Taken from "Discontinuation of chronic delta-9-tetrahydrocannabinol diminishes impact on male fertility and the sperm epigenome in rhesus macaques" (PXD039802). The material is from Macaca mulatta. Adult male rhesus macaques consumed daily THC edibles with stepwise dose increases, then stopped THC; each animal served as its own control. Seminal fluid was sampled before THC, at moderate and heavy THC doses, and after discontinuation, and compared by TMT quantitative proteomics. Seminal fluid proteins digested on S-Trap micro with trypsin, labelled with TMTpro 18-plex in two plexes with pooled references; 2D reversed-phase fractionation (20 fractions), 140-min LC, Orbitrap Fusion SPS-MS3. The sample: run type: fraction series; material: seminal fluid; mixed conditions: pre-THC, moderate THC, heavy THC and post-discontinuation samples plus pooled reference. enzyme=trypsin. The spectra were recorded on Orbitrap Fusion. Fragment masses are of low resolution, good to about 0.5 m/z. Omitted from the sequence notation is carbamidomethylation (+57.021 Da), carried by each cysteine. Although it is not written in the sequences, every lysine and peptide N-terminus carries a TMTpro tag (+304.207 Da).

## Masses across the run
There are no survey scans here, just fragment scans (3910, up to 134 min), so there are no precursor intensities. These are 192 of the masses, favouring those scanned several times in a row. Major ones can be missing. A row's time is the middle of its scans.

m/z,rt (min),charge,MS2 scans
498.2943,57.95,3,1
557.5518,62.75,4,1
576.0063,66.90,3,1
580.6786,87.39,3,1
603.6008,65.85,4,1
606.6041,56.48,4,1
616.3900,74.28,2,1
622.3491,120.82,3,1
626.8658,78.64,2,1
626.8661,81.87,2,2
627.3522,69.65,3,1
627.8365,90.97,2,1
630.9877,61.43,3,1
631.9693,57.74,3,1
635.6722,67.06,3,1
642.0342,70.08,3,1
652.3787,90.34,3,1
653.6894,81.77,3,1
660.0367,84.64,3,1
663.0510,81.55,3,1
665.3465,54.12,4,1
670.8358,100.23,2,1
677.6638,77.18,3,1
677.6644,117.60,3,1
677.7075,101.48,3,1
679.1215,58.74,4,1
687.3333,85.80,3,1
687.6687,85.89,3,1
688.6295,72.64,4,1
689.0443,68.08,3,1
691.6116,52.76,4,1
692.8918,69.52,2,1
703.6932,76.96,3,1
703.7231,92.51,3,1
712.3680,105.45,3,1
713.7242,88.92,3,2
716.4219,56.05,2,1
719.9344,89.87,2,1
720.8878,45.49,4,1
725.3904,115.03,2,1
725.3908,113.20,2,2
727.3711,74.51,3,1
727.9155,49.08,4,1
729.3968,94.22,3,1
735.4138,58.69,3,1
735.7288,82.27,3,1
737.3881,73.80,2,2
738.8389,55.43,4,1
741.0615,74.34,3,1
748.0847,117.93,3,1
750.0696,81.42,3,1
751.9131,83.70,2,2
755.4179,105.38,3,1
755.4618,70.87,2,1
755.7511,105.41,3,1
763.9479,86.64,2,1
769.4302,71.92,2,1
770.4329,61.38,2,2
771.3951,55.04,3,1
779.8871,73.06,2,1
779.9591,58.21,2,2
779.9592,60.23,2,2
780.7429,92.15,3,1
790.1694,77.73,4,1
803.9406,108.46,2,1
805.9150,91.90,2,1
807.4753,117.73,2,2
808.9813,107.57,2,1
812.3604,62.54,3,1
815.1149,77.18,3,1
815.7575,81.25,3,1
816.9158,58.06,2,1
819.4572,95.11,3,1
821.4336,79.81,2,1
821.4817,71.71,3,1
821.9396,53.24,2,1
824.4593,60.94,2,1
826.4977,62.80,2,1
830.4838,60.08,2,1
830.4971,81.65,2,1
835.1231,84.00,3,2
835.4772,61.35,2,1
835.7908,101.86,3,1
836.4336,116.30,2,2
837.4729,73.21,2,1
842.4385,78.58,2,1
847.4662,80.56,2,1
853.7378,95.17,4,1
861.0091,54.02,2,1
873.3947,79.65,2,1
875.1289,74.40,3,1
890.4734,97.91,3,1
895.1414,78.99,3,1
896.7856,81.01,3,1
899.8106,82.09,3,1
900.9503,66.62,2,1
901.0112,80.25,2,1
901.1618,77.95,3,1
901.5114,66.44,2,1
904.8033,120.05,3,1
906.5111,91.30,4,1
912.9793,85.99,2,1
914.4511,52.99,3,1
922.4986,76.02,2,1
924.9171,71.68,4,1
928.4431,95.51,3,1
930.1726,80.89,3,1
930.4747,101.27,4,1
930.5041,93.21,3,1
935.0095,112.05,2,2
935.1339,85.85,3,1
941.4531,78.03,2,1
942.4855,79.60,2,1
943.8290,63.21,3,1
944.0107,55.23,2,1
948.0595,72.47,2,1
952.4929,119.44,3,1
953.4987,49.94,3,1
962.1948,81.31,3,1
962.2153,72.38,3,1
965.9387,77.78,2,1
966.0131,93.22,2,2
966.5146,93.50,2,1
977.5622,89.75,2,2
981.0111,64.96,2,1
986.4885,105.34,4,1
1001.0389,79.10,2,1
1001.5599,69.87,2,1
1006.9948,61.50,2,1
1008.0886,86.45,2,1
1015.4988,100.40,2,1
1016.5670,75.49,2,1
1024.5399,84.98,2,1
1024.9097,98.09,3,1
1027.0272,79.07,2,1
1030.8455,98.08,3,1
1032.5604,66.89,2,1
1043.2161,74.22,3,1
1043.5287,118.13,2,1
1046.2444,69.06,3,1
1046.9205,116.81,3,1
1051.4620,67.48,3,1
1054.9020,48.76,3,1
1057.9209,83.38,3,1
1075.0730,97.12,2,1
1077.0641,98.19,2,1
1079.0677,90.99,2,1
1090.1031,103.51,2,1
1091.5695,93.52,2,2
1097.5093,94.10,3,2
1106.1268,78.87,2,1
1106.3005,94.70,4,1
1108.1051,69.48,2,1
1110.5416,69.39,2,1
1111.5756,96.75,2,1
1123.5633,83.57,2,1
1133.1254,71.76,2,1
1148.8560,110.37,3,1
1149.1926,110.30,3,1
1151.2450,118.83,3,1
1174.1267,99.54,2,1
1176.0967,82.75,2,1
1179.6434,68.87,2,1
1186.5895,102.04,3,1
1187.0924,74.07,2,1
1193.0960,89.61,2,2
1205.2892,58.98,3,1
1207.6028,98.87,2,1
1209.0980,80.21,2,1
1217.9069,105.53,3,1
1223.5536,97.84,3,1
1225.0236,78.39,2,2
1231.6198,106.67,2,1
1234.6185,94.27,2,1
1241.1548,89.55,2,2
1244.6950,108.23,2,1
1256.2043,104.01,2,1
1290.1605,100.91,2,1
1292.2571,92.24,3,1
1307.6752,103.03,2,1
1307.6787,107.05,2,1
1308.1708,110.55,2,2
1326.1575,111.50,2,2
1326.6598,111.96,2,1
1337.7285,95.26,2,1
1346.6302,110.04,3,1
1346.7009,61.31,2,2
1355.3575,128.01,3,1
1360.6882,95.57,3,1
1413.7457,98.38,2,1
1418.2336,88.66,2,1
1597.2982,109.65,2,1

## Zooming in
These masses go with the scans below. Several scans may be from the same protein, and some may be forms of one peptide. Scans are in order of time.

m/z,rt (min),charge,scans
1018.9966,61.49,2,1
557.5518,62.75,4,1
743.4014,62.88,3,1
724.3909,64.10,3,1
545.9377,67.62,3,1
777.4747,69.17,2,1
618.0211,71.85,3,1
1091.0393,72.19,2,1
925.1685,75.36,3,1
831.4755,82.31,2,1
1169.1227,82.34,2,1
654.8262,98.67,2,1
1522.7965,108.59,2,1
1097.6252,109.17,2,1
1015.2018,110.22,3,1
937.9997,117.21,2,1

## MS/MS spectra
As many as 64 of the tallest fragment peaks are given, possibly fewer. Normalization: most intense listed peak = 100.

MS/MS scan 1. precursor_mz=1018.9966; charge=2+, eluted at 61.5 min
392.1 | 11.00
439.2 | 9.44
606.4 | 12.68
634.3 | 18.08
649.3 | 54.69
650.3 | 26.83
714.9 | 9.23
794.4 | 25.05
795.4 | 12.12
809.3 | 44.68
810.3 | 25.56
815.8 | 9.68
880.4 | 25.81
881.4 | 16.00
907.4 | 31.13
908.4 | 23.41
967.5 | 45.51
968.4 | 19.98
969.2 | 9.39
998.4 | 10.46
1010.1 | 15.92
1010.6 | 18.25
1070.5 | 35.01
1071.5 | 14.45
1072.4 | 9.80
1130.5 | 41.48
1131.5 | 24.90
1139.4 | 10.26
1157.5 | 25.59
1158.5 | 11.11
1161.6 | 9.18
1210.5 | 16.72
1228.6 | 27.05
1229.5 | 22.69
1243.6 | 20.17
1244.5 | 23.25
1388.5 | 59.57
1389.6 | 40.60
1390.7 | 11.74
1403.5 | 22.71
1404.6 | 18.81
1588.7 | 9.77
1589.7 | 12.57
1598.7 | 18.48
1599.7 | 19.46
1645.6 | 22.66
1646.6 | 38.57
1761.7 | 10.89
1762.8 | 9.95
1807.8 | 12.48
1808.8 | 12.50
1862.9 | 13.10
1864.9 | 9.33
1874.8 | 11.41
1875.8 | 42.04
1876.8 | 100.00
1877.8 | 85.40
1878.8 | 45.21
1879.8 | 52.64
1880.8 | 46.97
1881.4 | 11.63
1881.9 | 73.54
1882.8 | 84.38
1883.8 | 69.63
Labelled peaks:
y3 439.2
y5 649.3
y6 809.3
y7 880.4
y8 967.5
y9 1130.5
y10 1243.6
y11 1403.5
y13 1588.7
y14 1645.6
b1 392.1
b4 634.3
b5 794.4
b6 907.4
b7 1070.5
b8 1157.5
b9 1228.6
b10 1388.5
b12 1598.7
b13 1761.7
b14 1862.9
b8-H2O 1139.4
b9-H2O 1210.5
a4 606.4
precursor-H2O++ 1010.1
y5 isotope 650.3
b5 isotope 795.4
y6 isotope 810.3
y7 isotope 881.4
y8 isotope 968.4
b7 isotope 1071.5
y9 isotope 1131.5
b8 isotope 1158.5
b9 isotope 1229.5
b10 isotope 1389.6
y11 isotope 1404.6
b12 isotope 1599.7
b13 isotope 1762.8
Match: SGGQCLYSACPIYTR
Probability correct: 99%
Other possibilities: nothing close

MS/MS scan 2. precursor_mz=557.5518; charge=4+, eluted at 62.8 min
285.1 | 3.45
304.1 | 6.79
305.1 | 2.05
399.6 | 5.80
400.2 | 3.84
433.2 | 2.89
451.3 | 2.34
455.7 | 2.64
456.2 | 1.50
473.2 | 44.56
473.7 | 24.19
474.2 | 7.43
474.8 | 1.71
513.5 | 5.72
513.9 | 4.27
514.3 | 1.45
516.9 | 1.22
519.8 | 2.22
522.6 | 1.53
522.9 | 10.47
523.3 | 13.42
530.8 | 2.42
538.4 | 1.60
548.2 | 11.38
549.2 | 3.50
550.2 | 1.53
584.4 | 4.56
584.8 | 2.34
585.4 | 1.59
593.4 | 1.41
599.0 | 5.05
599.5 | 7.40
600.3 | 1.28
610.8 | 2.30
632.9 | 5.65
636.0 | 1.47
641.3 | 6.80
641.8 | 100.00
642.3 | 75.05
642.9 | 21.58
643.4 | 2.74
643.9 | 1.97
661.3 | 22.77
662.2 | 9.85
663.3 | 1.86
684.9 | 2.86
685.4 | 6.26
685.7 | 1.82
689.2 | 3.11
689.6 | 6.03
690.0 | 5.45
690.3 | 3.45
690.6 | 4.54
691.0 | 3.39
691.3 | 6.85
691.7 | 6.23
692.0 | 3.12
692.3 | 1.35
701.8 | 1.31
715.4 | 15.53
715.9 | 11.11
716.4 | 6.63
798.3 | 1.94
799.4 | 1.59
Labelled peaks:
y2 304.1
y3 433.2
y4 548.2
y5 661.3
y6++ 399.6
y7++ 473.2
y8++ 530.8
b6++ 641.8
b7++ 715.4
b8+++ 523.3
y4 isotope 549.2
y5 isotope 662.2
Match: KTSLEDFHLDEER
Probability correct: 99%
Other possibilities: nothing close

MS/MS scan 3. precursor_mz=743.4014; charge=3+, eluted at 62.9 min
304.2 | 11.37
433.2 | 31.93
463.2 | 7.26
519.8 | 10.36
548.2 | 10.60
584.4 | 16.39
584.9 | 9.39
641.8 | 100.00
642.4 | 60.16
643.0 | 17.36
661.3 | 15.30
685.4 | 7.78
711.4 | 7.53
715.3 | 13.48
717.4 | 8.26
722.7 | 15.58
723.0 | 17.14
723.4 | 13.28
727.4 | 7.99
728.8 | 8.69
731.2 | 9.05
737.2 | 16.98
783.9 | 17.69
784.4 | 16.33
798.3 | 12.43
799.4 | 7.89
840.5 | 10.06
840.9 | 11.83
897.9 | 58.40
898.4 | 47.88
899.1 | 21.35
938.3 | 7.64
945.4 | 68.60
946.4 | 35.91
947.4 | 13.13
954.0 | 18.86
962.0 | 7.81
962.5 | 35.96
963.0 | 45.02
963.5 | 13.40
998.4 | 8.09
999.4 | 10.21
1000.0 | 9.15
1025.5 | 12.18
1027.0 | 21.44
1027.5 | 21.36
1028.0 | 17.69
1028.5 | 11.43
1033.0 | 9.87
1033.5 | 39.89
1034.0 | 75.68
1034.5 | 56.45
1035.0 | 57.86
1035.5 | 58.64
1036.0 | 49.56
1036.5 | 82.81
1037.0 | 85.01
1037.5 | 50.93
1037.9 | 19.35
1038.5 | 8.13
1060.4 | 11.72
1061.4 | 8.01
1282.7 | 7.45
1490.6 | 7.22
Labelled peaks:
y2 304.2
y3 433.2
y4 548.2
y5 661.3
y6 798.3
y7 945.4
y8 1060.4
y12 1490.6
b3++ 463.2
b4++ 519.8
b5++ 584.4
b6 1282.7
b6++ 641.8
b7++ 715.3
b8++ 783.9
b9++ 840.9
b10++ 897.9
b11++ 963.0
b12++ 1027.0
b12+++ 685.4
b11-NH3++ or b11-H2O++ 954.0
y6 isotope 799.4
y7 isotope 946.4
y8 isotope 1061.4
Match: KTSLEDFHLDEER with an M+1 precursor
Probability correct: 99%
Other possibilities: nothing close

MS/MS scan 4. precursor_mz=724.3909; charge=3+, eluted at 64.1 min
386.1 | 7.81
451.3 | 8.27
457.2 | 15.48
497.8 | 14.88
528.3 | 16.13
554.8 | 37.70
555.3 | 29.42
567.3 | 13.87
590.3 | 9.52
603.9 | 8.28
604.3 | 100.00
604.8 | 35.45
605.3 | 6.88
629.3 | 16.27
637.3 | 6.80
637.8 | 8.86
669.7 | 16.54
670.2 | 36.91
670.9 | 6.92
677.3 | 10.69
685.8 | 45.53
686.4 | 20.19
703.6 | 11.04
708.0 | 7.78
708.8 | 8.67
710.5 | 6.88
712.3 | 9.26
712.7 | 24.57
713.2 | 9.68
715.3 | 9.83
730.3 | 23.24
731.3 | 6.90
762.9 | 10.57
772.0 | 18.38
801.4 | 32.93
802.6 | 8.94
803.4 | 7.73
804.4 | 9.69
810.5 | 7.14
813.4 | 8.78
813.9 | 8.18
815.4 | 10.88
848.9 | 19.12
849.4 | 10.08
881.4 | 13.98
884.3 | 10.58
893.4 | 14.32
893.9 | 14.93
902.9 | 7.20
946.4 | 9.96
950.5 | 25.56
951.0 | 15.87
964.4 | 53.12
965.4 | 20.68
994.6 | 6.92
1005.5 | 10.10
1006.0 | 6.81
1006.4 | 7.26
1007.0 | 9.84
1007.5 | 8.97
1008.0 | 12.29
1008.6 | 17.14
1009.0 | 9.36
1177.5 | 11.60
Labelled peaks:
y3 386.1
y4 457.2
y5 528.3
y6 629.3
y7 730.3
y8 801.4
y9 964.4
y11 1177.5
b2 555.3
b5 881.4
b6 994.6
b6++ 497.8
b7++ 554.8
b8++ 604.3
b9++ 685.8
b11++ 772.0
b14++ 893.9
b15++ 950.5
b11-H2O++ 762.9
b12-H2O++ 813.4
b13-H2O++ 848.9
y7-H2O or b10-H2O++ 712.3
y7 isotope 731.3
y8 isotope 802.6
y9 isotope 965.4
Match: HLPDNINVYATTAANPR
Probability correct: 99%
Other possibilities: nothing close

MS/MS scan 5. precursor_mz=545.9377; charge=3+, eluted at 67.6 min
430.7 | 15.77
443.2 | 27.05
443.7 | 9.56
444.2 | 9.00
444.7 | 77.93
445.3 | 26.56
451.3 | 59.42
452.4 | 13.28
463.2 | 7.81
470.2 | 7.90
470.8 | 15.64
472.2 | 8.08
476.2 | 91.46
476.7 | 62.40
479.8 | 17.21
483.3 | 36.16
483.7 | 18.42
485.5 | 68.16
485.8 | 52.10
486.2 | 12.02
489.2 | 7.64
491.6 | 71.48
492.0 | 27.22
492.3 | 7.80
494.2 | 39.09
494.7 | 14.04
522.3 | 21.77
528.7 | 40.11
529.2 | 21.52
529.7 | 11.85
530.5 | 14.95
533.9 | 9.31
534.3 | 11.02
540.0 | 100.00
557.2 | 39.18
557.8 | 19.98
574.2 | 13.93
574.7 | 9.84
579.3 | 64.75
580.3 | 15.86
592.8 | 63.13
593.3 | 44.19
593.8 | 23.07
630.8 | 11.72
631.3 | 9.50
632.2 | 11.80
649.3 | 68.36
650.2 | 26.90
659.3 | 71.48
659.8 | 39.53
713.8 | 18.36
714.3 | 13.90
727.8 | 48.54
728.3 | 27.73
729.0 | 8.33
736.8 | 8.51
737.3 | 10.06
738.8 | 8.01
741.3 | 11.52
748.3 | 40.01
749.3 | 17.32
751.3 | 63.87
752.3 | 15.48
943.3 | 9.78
Labelled peaks:
y4 489.2
y5 649.3
y6 748.3
y7++ 443.2
b4 751.3
b5++ 444.7
b6++ 494.2
b7++ 574.2
b8++ 630.8
b9++ 659.3
b10++ 727.8
precursor-H2O+++ 540.0
y5 isotope 650.2
y6 isotope 749.3
b4 isotope 752.3
Match: LSMDHVCLGHY
Probability correct: 99%
Other possibilities: nothing close

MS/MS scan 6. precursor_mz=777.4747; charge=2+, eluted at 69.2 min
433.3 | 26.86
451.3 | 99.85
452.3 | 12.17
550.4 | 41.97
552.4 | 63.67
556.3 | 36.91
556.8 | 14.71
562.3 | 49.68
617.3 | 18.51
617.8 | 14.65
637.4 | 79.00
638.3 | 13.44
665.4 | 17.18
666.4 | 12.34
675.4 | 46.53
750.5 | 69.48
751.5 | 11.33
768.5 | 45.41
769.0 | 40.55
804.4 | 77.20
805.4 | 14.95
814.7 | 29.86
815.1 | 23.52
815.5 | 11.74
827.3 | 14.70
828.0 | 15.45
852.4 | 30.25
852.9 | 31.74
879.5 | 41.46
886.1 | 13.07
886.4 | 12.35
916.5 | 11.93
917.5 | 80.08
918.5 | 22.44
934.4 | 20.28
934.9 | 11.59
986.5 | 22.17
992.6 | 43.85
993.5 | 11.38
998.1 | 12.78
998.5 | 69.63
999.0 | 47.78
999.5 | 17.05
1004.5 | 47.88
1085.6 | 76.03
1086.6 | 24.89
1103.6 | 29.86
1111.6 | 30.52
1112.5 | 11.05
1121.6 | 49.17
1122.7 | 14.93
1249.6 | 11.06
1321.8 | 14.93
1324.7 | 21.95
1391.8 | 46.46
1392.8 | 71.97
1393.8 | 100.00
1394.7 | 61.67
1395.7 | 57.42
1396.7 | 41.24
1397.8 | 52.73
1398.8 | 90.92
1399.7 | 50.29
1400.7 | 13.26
Labelled peaks:
y1 451.3
y2 550.4
y3 637.4
y4 750.5
y5 879.5
y6 992.6
y7 1121.6
b1 433.3
b2 562.3
b3 675.4
b4 804.4
b5 917.5
b6 1004.5
b7 1103.6
b6-H2O 986.5
precursor-H2O++ 768.5
y1 isotope 452.3
y3 isotope 638.3
y4 isotope 751.5
b4 isotope 805.4
b5 isotope 918.5
y6 isotope 993.5
y7 isotope 1122.7
Match: QELELSVK
Probability correct: 98%
Other possibilities: nothing close

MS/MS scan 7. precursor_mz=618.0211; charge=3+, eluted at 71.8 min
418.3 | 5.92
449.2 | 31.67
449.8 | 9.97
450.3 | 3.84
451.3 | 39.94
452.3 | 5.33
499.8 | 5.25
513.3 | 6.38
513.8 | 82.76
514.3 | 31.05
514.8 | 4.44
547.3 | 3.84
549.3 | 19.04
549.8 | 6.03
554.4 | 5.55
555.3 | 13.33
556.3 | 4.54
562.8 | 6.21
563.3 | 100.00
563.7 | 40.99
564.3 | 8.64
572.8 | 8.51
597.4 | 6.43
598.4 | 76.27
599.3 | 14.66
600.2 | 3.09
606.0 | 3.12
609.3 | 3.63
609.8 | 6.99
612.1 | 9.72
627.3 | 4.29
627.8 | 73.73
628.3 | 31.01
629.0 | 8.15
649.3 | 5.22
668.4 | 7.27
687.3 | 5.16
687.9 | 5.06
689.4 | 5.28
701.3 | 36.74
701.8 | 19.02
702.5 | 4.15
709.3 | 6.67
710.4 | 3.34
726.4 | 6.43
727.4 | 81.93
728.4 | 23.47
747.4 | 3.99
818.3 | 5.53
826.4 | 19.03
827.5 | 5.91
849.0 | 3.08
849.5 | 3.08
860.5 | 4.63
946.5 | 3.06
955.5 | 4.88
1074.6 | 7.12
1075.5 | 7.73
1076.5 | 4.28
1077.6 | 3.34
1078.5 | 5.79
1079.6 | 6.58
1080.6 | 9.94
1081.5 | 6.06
Labelled peaks:
y1 451.3
y2 598.4
y3 727.4
y4 826.4
y5 955.5
y9++ 649.3
b1 418.3
b2 555.3
b3 668.4
b6++ 449.2
b7++ 513.8
b8++ 563.3
b9++ 627.8
b10++ 701.3
precursor-H2O+++ 612.1
y1 isotope 452.3
b2 isotope 556.3
y2 isotope 599.3
y3 isotope 728.4
y4 isotope 827.5
Match: IHLGGDEVEFK
Probability correct: 99%
Other possibilities: nothing close

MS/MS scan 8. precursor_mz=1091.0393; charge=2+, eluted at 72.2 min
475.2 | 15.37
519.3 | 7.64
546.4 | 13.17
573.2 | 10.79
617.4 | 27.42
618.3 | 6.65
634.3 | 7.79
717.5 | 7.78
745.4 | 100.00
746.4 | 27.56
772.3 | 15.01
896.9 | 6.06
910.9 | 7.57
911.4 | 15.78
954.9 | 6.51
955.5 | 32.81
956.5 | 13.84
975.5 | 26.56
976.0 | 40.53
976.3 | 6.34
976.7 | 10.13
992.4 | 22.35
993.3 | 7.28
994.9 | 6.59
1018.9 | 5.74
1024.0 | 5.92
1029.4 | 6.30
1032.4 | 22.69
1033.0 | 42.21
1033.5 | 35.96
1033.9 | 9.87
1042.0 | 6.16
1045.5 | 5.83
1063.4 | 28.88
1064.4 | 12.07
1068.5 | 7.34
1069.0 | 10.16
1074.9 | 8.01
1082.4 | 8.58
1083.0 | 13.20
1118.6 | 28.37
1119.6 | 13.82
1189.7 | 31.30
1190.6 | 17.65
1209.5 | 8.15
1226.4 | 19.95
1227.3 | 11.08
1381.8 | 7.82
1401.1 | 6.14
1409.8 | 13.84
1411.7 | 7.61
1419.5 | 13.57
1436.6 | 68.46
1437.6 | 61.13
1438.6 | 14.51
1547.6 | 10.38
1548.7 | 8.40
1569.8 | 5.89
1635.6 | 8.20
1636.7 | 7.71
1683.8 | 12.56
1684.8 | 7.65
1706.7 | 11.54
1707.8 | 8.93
Labelled peaks:
y6 772.3
y8 992.4
y9 1063.4
y10 1226.4
y12 1436.6
y14 1635.6
y15 1706.7
b2 475.2
b3 546.4
b4 617.4
b5 745.4
b7 955.5
b8 1118.6
b9 1189.7
b11 1409.8
b12 1569.8
b13 1683.8
b15++ 976.0
b16++ 1033.0
y9-H2O 1045.5
y10-NH3 1209.5
y12-NH3 1419.5
y13-NH3 1547.6
a5 717.5
a11 1381.8
precursor-NH3++ 1083.0
b4 isotope 618.3
b5 isotope 746.4
b7 isotope 956.5
y8 isotope 993.3
y9 isotope 1064.4
b8 isotope 1119.6
b9 isotope 1190.6
y10 isotope 1227.3
y12 isotope 1437.6
y13-NH3 isotope 1548.7
y14 isotope 1636.7
b13 isotope 1684.8
y15 isotope 1707.8
Match: GIAAQPLYAGYCNHENV
Probability correct: 99%
Other possibilities: nothing close

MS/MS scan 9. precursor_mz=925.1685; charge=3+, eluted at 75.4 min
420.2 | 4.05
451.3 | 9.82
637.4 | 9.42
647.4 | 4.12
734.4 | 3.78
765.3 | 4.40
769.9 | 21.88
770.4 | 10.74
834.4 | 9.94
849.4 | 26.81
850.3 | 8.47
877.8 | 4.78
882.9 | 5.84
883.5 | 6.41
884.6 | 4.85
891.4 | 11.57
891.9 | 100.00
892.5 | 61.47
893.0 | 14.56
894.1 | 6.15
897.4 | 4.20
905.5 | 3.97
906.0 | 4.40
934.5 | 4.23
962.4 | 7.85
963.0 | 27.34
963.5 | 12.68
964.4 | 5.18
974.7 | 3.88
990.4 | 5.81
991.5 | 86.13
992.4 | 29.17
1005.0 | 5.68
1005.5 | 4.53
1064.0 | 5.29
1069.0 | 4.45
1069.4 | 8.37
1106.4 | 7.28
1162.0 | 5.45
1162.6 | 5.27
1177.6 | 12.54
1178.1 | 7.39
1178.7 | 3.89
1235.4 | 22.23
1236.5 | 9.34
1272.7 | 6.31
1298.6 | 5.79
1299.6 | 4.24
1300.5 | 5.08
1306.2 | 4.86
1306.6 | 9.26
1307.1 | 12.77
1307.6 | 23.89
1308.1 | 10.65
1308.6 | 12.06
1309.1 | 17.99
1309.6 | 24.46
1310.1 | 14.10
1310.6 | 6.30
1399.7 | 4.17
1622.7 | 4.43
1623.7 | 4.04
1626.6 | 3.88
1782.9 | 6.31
Labelled peaks:
y1 451.3
y2 637.4
y3 765.3
y5 991.5
y7++ 769.9
y9++ 877.8
y11++ 963.0
y13++ 1064.0
y15++ 1177.6
b1 420.2
b3 647.4
b4 734.4
b5 849.4
b6 962.4
b9 1235.4
b10++ 834.4
b11 1782.9
b11++ 891.9
b13++ 1005.0
b14++ 1069.4
b15++ 1162.0
y10-H2O++ 897.4
b11-H2O++ 882.9
a6 934.5
b5 isotope 850.3
y5 isotope 992.4
b9 isotope 1236.5
Match: DLNSDIGTDKDPEQWK
Probability correct: 99%
Other possibilities: nothing close

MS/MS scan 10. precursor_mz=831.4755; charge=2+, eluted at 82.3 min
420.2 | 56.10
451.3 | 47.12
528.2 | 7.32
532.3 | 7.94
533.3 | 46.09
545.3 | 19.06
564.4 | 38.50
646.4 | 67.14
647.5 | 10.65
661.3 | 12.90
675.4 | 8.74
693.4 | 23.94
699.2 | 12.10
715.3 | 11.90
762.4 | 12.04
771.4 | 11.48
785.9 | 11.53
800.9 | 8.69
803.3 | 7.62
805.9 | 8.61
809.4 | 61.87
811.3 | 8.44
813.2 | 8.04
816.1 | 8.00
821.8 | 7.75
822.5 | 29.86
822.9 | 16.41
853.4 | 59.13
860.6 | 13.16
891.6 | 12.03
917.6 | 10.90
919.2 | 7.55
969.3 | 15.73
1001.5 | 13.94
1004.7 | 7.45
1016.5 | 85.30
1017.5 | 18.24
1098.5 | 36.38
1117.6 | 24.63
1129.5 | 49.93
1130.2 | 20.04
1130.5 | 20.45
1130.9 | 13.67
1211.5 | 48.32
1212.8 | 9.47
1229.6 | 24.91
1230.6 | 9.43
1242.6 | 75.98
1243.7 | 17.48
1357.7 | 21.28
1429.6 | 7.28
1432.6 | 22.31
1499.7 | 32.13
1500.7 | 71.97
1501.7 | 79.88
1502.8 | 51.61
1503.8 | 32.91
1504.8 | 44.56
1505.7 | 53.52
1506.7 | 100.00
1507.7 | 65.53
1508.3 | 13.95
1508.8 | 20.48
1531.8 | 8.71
Labelled peaks:
y1 451.3
y2 564.4
y3 693.4
y4 853.4
y5 1016.5
y6 1129.5
y7 1242.6
b1 420.2
b2 533.3
b3 646.4
b4 809.4
b5 969.3
b6 1098.5
b7 1211.5
y3-H2O 675.4
precursor-H2O++ 822.5
b3 isotope 647.5
y5 isotope 1017.5
y7 isotope 1243.7
Match: DILYCELK
Probability correct: 99%
Other possibilities: nothing close

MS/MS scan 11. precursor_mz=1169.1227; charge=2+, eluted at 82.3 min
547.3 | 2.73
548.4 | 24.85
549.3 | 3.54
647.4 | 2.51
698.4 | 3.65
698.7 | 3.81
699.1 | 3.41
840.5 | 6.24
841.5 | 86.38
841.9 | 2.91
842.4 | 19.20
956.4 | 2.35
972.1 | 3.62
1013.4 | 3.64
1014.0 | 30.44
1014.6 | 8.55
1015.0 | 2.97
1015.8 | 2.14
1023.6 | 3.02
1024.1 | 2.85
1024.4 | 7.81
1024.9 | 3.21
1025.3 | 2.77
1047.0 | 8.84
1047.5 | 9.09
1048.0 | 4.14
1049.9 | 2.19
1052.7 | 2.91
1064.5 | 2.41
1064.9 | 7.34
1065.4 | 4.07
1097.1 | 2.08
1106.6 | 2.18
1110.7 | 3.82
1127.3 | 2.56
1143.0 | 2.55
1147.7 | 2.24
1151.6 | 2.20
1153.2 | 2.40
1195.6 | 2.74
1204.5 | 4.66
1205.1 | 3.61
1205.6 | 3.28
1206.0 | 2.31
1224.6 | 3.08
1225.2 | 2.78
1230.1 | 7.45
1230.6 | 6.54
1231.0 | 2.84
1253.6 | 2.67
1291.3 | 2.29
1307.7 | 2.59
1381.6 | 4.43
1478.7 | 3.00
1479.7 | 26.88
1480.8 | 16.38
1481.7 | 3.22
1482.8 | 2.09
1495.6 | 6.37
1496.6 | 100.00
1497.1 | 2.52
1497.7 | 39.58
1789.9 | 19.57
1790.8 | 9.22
Labelled peaks:
y2 548.4
y3 647.4
y5 841.5
y6 956.4
b8 1195.6
b9 1381.6
b10 1496.6
b13 1789.9
b10-H2O 1478.7
b10-NH3 1479.7
y2 isotope 549.3
b10-NH3 isotope 1480.8
b13 isotope 1790.8
Match: IVCESNSTWDPPVPK
Probability correct: 90%
Other possibilities: nothing close

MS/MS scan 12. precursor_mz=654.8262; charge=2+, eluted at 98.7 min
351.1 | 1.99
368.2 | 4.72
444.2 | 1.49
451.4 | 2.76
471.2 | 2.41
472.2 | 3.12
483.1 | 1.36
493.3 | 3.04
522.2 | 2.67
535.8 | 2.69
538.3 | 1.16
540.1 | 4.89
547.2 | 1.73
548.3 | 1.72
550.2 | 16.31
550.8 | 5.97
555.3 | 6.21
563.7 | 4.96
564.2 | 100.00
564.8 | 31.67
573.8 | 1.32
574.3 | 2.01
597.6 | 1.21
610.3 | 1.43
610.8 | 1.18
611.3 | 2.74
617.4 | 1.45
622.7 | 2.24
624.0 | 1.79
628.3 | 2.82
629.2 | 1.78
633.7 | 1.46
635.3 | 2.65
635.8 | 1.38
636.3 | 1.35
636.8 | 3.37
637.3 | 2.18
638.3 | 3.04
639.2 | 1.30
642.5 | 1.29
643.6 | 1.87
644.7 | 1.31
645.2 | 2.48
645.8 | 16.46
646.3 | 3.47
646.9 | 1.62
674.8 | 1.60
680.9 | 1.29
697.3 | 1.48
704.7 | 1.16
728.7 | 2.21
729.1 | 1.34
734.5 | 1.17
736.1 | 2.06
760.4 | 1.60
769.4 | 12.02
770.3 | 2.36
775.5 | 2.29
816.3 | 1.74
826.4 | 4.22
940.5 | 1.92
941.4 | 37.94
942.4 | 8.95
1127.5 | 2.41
Labelled peaks:
y2 368.2
y4 540.1
b2 493.3
b4 769.4
b5 826.4
b6 941.4
b7 1127.5
y4-H2O 522.2
y5-H2O 635.3
b3-H2O 638.3
a3 628.3
precursor-H2O++ 645.8
b3-H2O isotope 639.2
b4 isotope 770.3
b6 isotope 942.4
Match: STYLGDWY
Probability correct: 99%
Other possibilities: nothing close

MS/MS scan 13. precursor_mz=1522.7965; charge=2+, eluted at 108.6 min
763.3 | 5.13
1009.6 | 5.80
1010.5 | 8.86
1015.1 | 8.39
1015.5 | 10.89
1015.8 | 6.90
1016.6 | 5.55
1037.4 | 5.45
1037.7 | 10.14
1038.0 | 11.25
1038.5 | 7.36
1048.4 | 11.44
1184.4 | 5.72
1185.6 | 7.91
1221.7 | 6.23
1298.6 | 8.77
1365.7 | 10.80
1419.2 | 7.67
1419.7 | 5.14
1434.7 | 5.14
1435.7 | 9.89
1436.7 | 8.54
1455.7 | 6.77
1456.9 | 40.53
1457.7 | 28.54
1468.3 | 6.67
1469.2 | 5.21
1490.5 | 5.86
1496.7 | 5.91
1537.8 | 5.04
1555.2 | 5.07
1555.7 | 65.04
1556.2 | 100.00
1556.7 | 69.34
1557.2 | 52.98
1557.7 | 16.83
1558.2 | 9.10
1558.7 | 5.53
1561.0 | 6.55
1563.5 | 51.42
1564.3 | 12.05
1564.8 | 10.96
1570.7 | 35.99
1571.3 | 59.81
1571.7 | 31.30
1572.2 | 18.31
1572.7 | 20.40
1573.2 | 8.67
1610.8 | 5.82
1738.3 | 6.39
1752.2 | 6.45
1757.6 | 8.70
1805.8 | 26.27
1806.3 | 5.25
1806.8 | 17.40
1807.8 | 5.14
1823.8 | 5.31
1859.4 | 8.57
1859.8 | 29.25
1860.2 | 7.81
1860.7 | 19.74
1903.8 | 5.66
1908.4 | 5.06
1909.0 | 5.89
Labelled peaks: no ion series assigned
Match: unassigned

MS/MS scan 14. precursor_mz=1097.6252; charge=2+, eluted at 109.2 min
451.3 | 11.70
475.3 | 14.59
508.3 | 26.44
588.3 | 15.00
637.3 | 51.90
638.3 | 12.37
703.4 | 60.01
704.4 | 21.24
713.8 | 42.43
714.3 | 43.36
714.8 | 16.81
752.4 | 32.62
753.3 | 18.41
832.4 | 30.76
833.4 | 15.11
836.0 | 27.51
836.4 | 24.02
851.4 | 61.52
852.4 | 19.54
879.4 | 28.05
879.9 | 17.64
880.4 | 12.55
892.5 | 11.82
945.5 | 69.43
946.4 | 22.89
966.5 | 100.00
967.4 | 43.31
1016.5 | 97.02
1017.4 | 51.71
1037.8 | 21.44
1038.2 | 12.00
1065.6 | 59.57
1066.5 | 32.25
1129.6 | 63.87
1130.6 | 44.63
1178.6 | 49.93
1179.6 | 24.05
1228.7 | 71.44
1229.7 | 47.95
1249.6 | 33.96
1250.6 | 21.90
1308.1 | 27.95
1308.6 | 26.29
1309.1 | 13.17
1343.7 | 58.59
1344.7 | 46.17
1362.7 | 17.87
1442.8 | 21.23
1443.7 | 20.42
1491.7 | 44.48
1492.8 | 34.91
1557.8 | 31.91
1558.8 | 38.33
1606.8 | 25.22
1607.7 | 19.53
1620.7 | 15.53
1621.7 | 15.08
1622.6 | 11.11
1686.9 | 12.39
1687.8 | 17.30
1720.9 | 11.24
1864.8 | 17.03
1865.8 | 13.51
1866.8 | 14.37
Labelled peaks:
y1 451.3
y2 508.3
y3 637.3
y4 752.4
y5 851.4
y6 966.5
y7 1065.6
y8 1178.6
y9 1249.6
y10 1362.7
y11 1491.7
y12 1606.8
b2 475.3
b3 588.3
b4 703.4
b5 832.4
b6 945.5
b7 1016.5
b8 1129.6
b9 1228.7
b10 1343.7
b11 1442.8
b12 1557.8
b13 1686.9
y3 isotope 638.3
b4 isotope 704.4
y4 isotope 753.3
b5 isotope 833.4
y5 isotope 852.4
b6 isotope 946.4
y6 isotope 967.4
b7 isotope 1017.4
y7 isotope 1066.5
b8 isotope 1130.6
y8 isotope 1179.6
b9 isotope 1229.7
y9 isotope 1250.6
b10 isotope 1344.7
b11 isotope 1443.7
y11 isotope 1492.8
b12 isotope 1558.8
y12 isotope 1607.7
Match: GLIDELALVDVDEGK
Probability correct: 99%
Other possibilities: nothing close

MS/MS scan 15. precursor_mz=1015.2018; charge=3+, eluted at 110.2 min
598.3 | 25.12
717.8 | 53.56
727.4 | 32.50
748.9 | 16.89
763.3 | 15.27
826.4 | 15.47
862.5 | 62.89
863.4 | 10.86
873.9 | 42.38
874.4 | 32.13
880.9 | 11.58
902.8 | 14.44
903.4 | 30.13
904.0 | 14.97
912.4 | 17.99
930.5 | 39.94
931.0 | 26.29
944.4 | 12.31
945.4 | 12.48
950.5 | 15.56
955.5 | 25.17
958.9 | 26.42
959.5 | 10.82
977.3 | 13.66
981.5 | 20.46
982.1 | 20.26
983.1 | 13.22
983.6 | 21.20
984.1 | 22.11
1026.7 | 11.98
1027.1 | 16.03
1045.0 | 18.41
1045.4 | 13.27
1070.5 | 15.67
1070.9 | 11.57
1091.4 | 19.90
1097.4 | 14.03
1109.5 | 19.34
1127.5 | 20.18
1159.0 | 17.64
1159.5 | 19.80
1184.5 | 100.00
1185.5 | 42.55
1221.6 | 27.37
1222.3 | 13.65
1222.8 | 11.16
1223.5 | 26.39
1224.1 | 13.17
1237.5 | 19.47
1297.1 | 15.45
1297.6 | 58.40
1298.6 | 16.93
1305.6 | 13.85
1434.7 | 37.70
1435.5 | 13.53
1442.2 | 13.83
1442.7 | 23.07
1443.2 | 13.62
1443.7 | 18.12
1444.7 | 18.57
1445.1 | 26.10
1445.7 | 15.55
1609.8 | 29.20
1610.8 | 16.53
Compared with scan 7, the neutral mass is about 1191.54 Da heavier. Shared peaks include scan 7's y2, y3, y4 and y5. Shifted by that mass, divided by the ion's charge: that scan's b1 to 1609.8 (b11 here), b6++ to 1045.0 (b16++ here), b8++ to 1159.5 (b18++ here), b9++ to 1223.5 (b19++ here).
Labelled peaks:
y2 598.3
y3 727.4
y4 826.4
y5 955.5
y6 1070.5
y7 1127.5
y8 1184.5
y9 1297.6
y10 1434.7
y10++ 717.8
y13++ 912.4
y16++ 1091.4
y20++ 1305.6
b4 763.3
b5 862.5
b8 1221.6
b10++ 748.9
b11 1609.8
b12++ 873.9
b13++ 930.5
b14++ 958.9
b16++ 1045.0
b18++ 1159.5
b19++ 1223.5
a6 981.5
b17++ or y7-H2O 1109.5
b5 isotope 863.4
y8 isotope 1185.5
y9 isotope 1298.6
b11 isotope 1610.8
Match: EISEVFPDQFIHLGGDEVEFK
Probability correct: 99%
Other possibilities: nothing close

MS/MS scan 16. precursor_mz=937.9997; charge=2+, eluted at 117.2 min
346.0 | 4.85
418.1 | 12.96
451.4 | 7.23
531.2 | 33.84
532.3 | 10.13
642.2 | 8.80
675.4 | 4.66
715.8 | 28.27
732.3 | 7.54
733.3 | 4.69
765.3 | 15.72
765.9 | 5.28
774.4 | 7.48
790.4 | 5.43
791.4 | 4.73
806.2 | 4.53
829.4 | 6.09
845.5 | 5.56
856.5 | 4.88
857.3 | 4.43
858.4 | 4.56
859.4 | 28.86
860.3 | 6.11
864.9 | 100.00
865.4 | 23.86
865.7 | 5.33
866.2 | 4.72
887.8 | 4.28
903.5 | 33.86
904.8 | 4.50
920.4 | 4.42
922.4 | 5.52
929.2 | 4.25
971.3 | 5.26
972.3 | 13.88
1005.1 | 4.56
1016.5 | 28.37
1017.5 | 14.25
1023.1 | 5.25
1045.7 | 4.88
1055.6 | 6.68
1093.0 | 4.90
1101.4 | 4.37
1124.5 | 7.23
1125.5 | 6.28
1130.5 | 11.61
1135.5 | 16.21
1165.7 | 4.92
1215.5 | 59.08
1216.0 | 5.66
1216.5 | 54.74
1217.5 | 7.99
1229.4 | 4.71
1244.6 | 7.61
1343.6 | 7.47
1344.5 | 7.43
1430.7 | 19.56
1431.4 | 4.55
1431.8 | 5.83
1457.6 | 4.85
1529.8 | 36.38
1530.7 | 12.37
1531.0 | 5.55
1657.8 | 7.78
Labelled peaks:
y3 346.0
y7 859.4
y8 972.3
y9 1101.4
y10 1229.4
y12 1457.6
b1 418.1
b4 774.4
b5 903.5
b6 1016.5
b7 1130.5
b8 1244.6
b9 1430.7
b10 1529.8
b11 1657.8
y7 isotope 860.3
b6 isotope 1017.5
b10 isotope 1530.7
Match: LDLQEINNWVQAQ
Probability correct: 99%
Other possibilities: nothing close

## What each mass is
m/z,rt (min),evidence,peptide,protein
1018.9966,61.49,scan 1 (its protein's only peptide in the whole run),SGGQCLYSACPIYTR,DEFB1 (rests on one peptide)
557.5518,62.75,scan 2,KTSLEDFHLDEER,SERPINF1
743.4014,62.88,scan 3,KTSLEDFHLDEER with an M+1 precursor,SERPINF1
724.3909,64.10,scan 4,HLPDNINVYATTAANPR,LGMN
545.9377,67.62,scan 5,LSMDHVCLGHY,LGMN
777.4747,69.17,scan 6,QELELSVK,UTP--glucose-1-phosphate uridylyltransferase (G7NA63)
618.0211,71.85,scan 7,IHLGGDEVEFK,HEXB
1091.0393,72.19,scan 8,GIAAQPLYAGYCNHENV,HEXB
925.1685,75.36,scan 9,DLNSDIGTDKDPEQWK,LDHAL6B
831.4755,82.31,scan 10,DILYCELK,Membrane cofactor protein (G7MEP5)
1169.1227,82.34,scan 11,IVCESNSTWDPPVPK,Membrane cofactor protein (G7MEP5)
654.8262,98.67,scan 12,STYLGDWY,LGMN
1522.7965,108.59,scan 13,unknown,-
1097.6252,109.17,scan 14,GLIDELALVDVDEGK,LDHAL6B
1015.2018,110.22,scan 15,EISEVFPDQFIHLGGDEVEFK,HEXB
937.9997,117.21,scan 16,LDLQEINNWVQAQ,SERPINF1

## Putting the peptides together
- Scans 2, 3 and 16: 2 peptides of Serpin family F member 1 (SERPINF1, F6ZGR2). These scans cover residues 175-187 and 225-237 of its 418 residues.
- Scans 4, 5 and 12: 3 peptides of Legumain (LGMN, G7MZ11). These scans cover residues 197-213, 226-233 and 423-433 of its 433 residues.
- Scans 7, 8 and 15: 3 peptides of Beta-hexosaminidase (HEXB, A0A5F7ZGX4). These scans cover residues 340-360 and 541-557 of its 557 residues.
- Scans 9 and 14: 2 peptides of L-lactate dehydrogenase (LDHAL6B, A0A5F7ZWT5). These scans cover residues 92-106 and 262-277 of its 381 residues.
- Scans 10 and 11: 2 peptides of Membrane cofactor protein (EGK_01705, G7MEP5). These scans cover residues 137-144 and 268-282 of its 399 residues.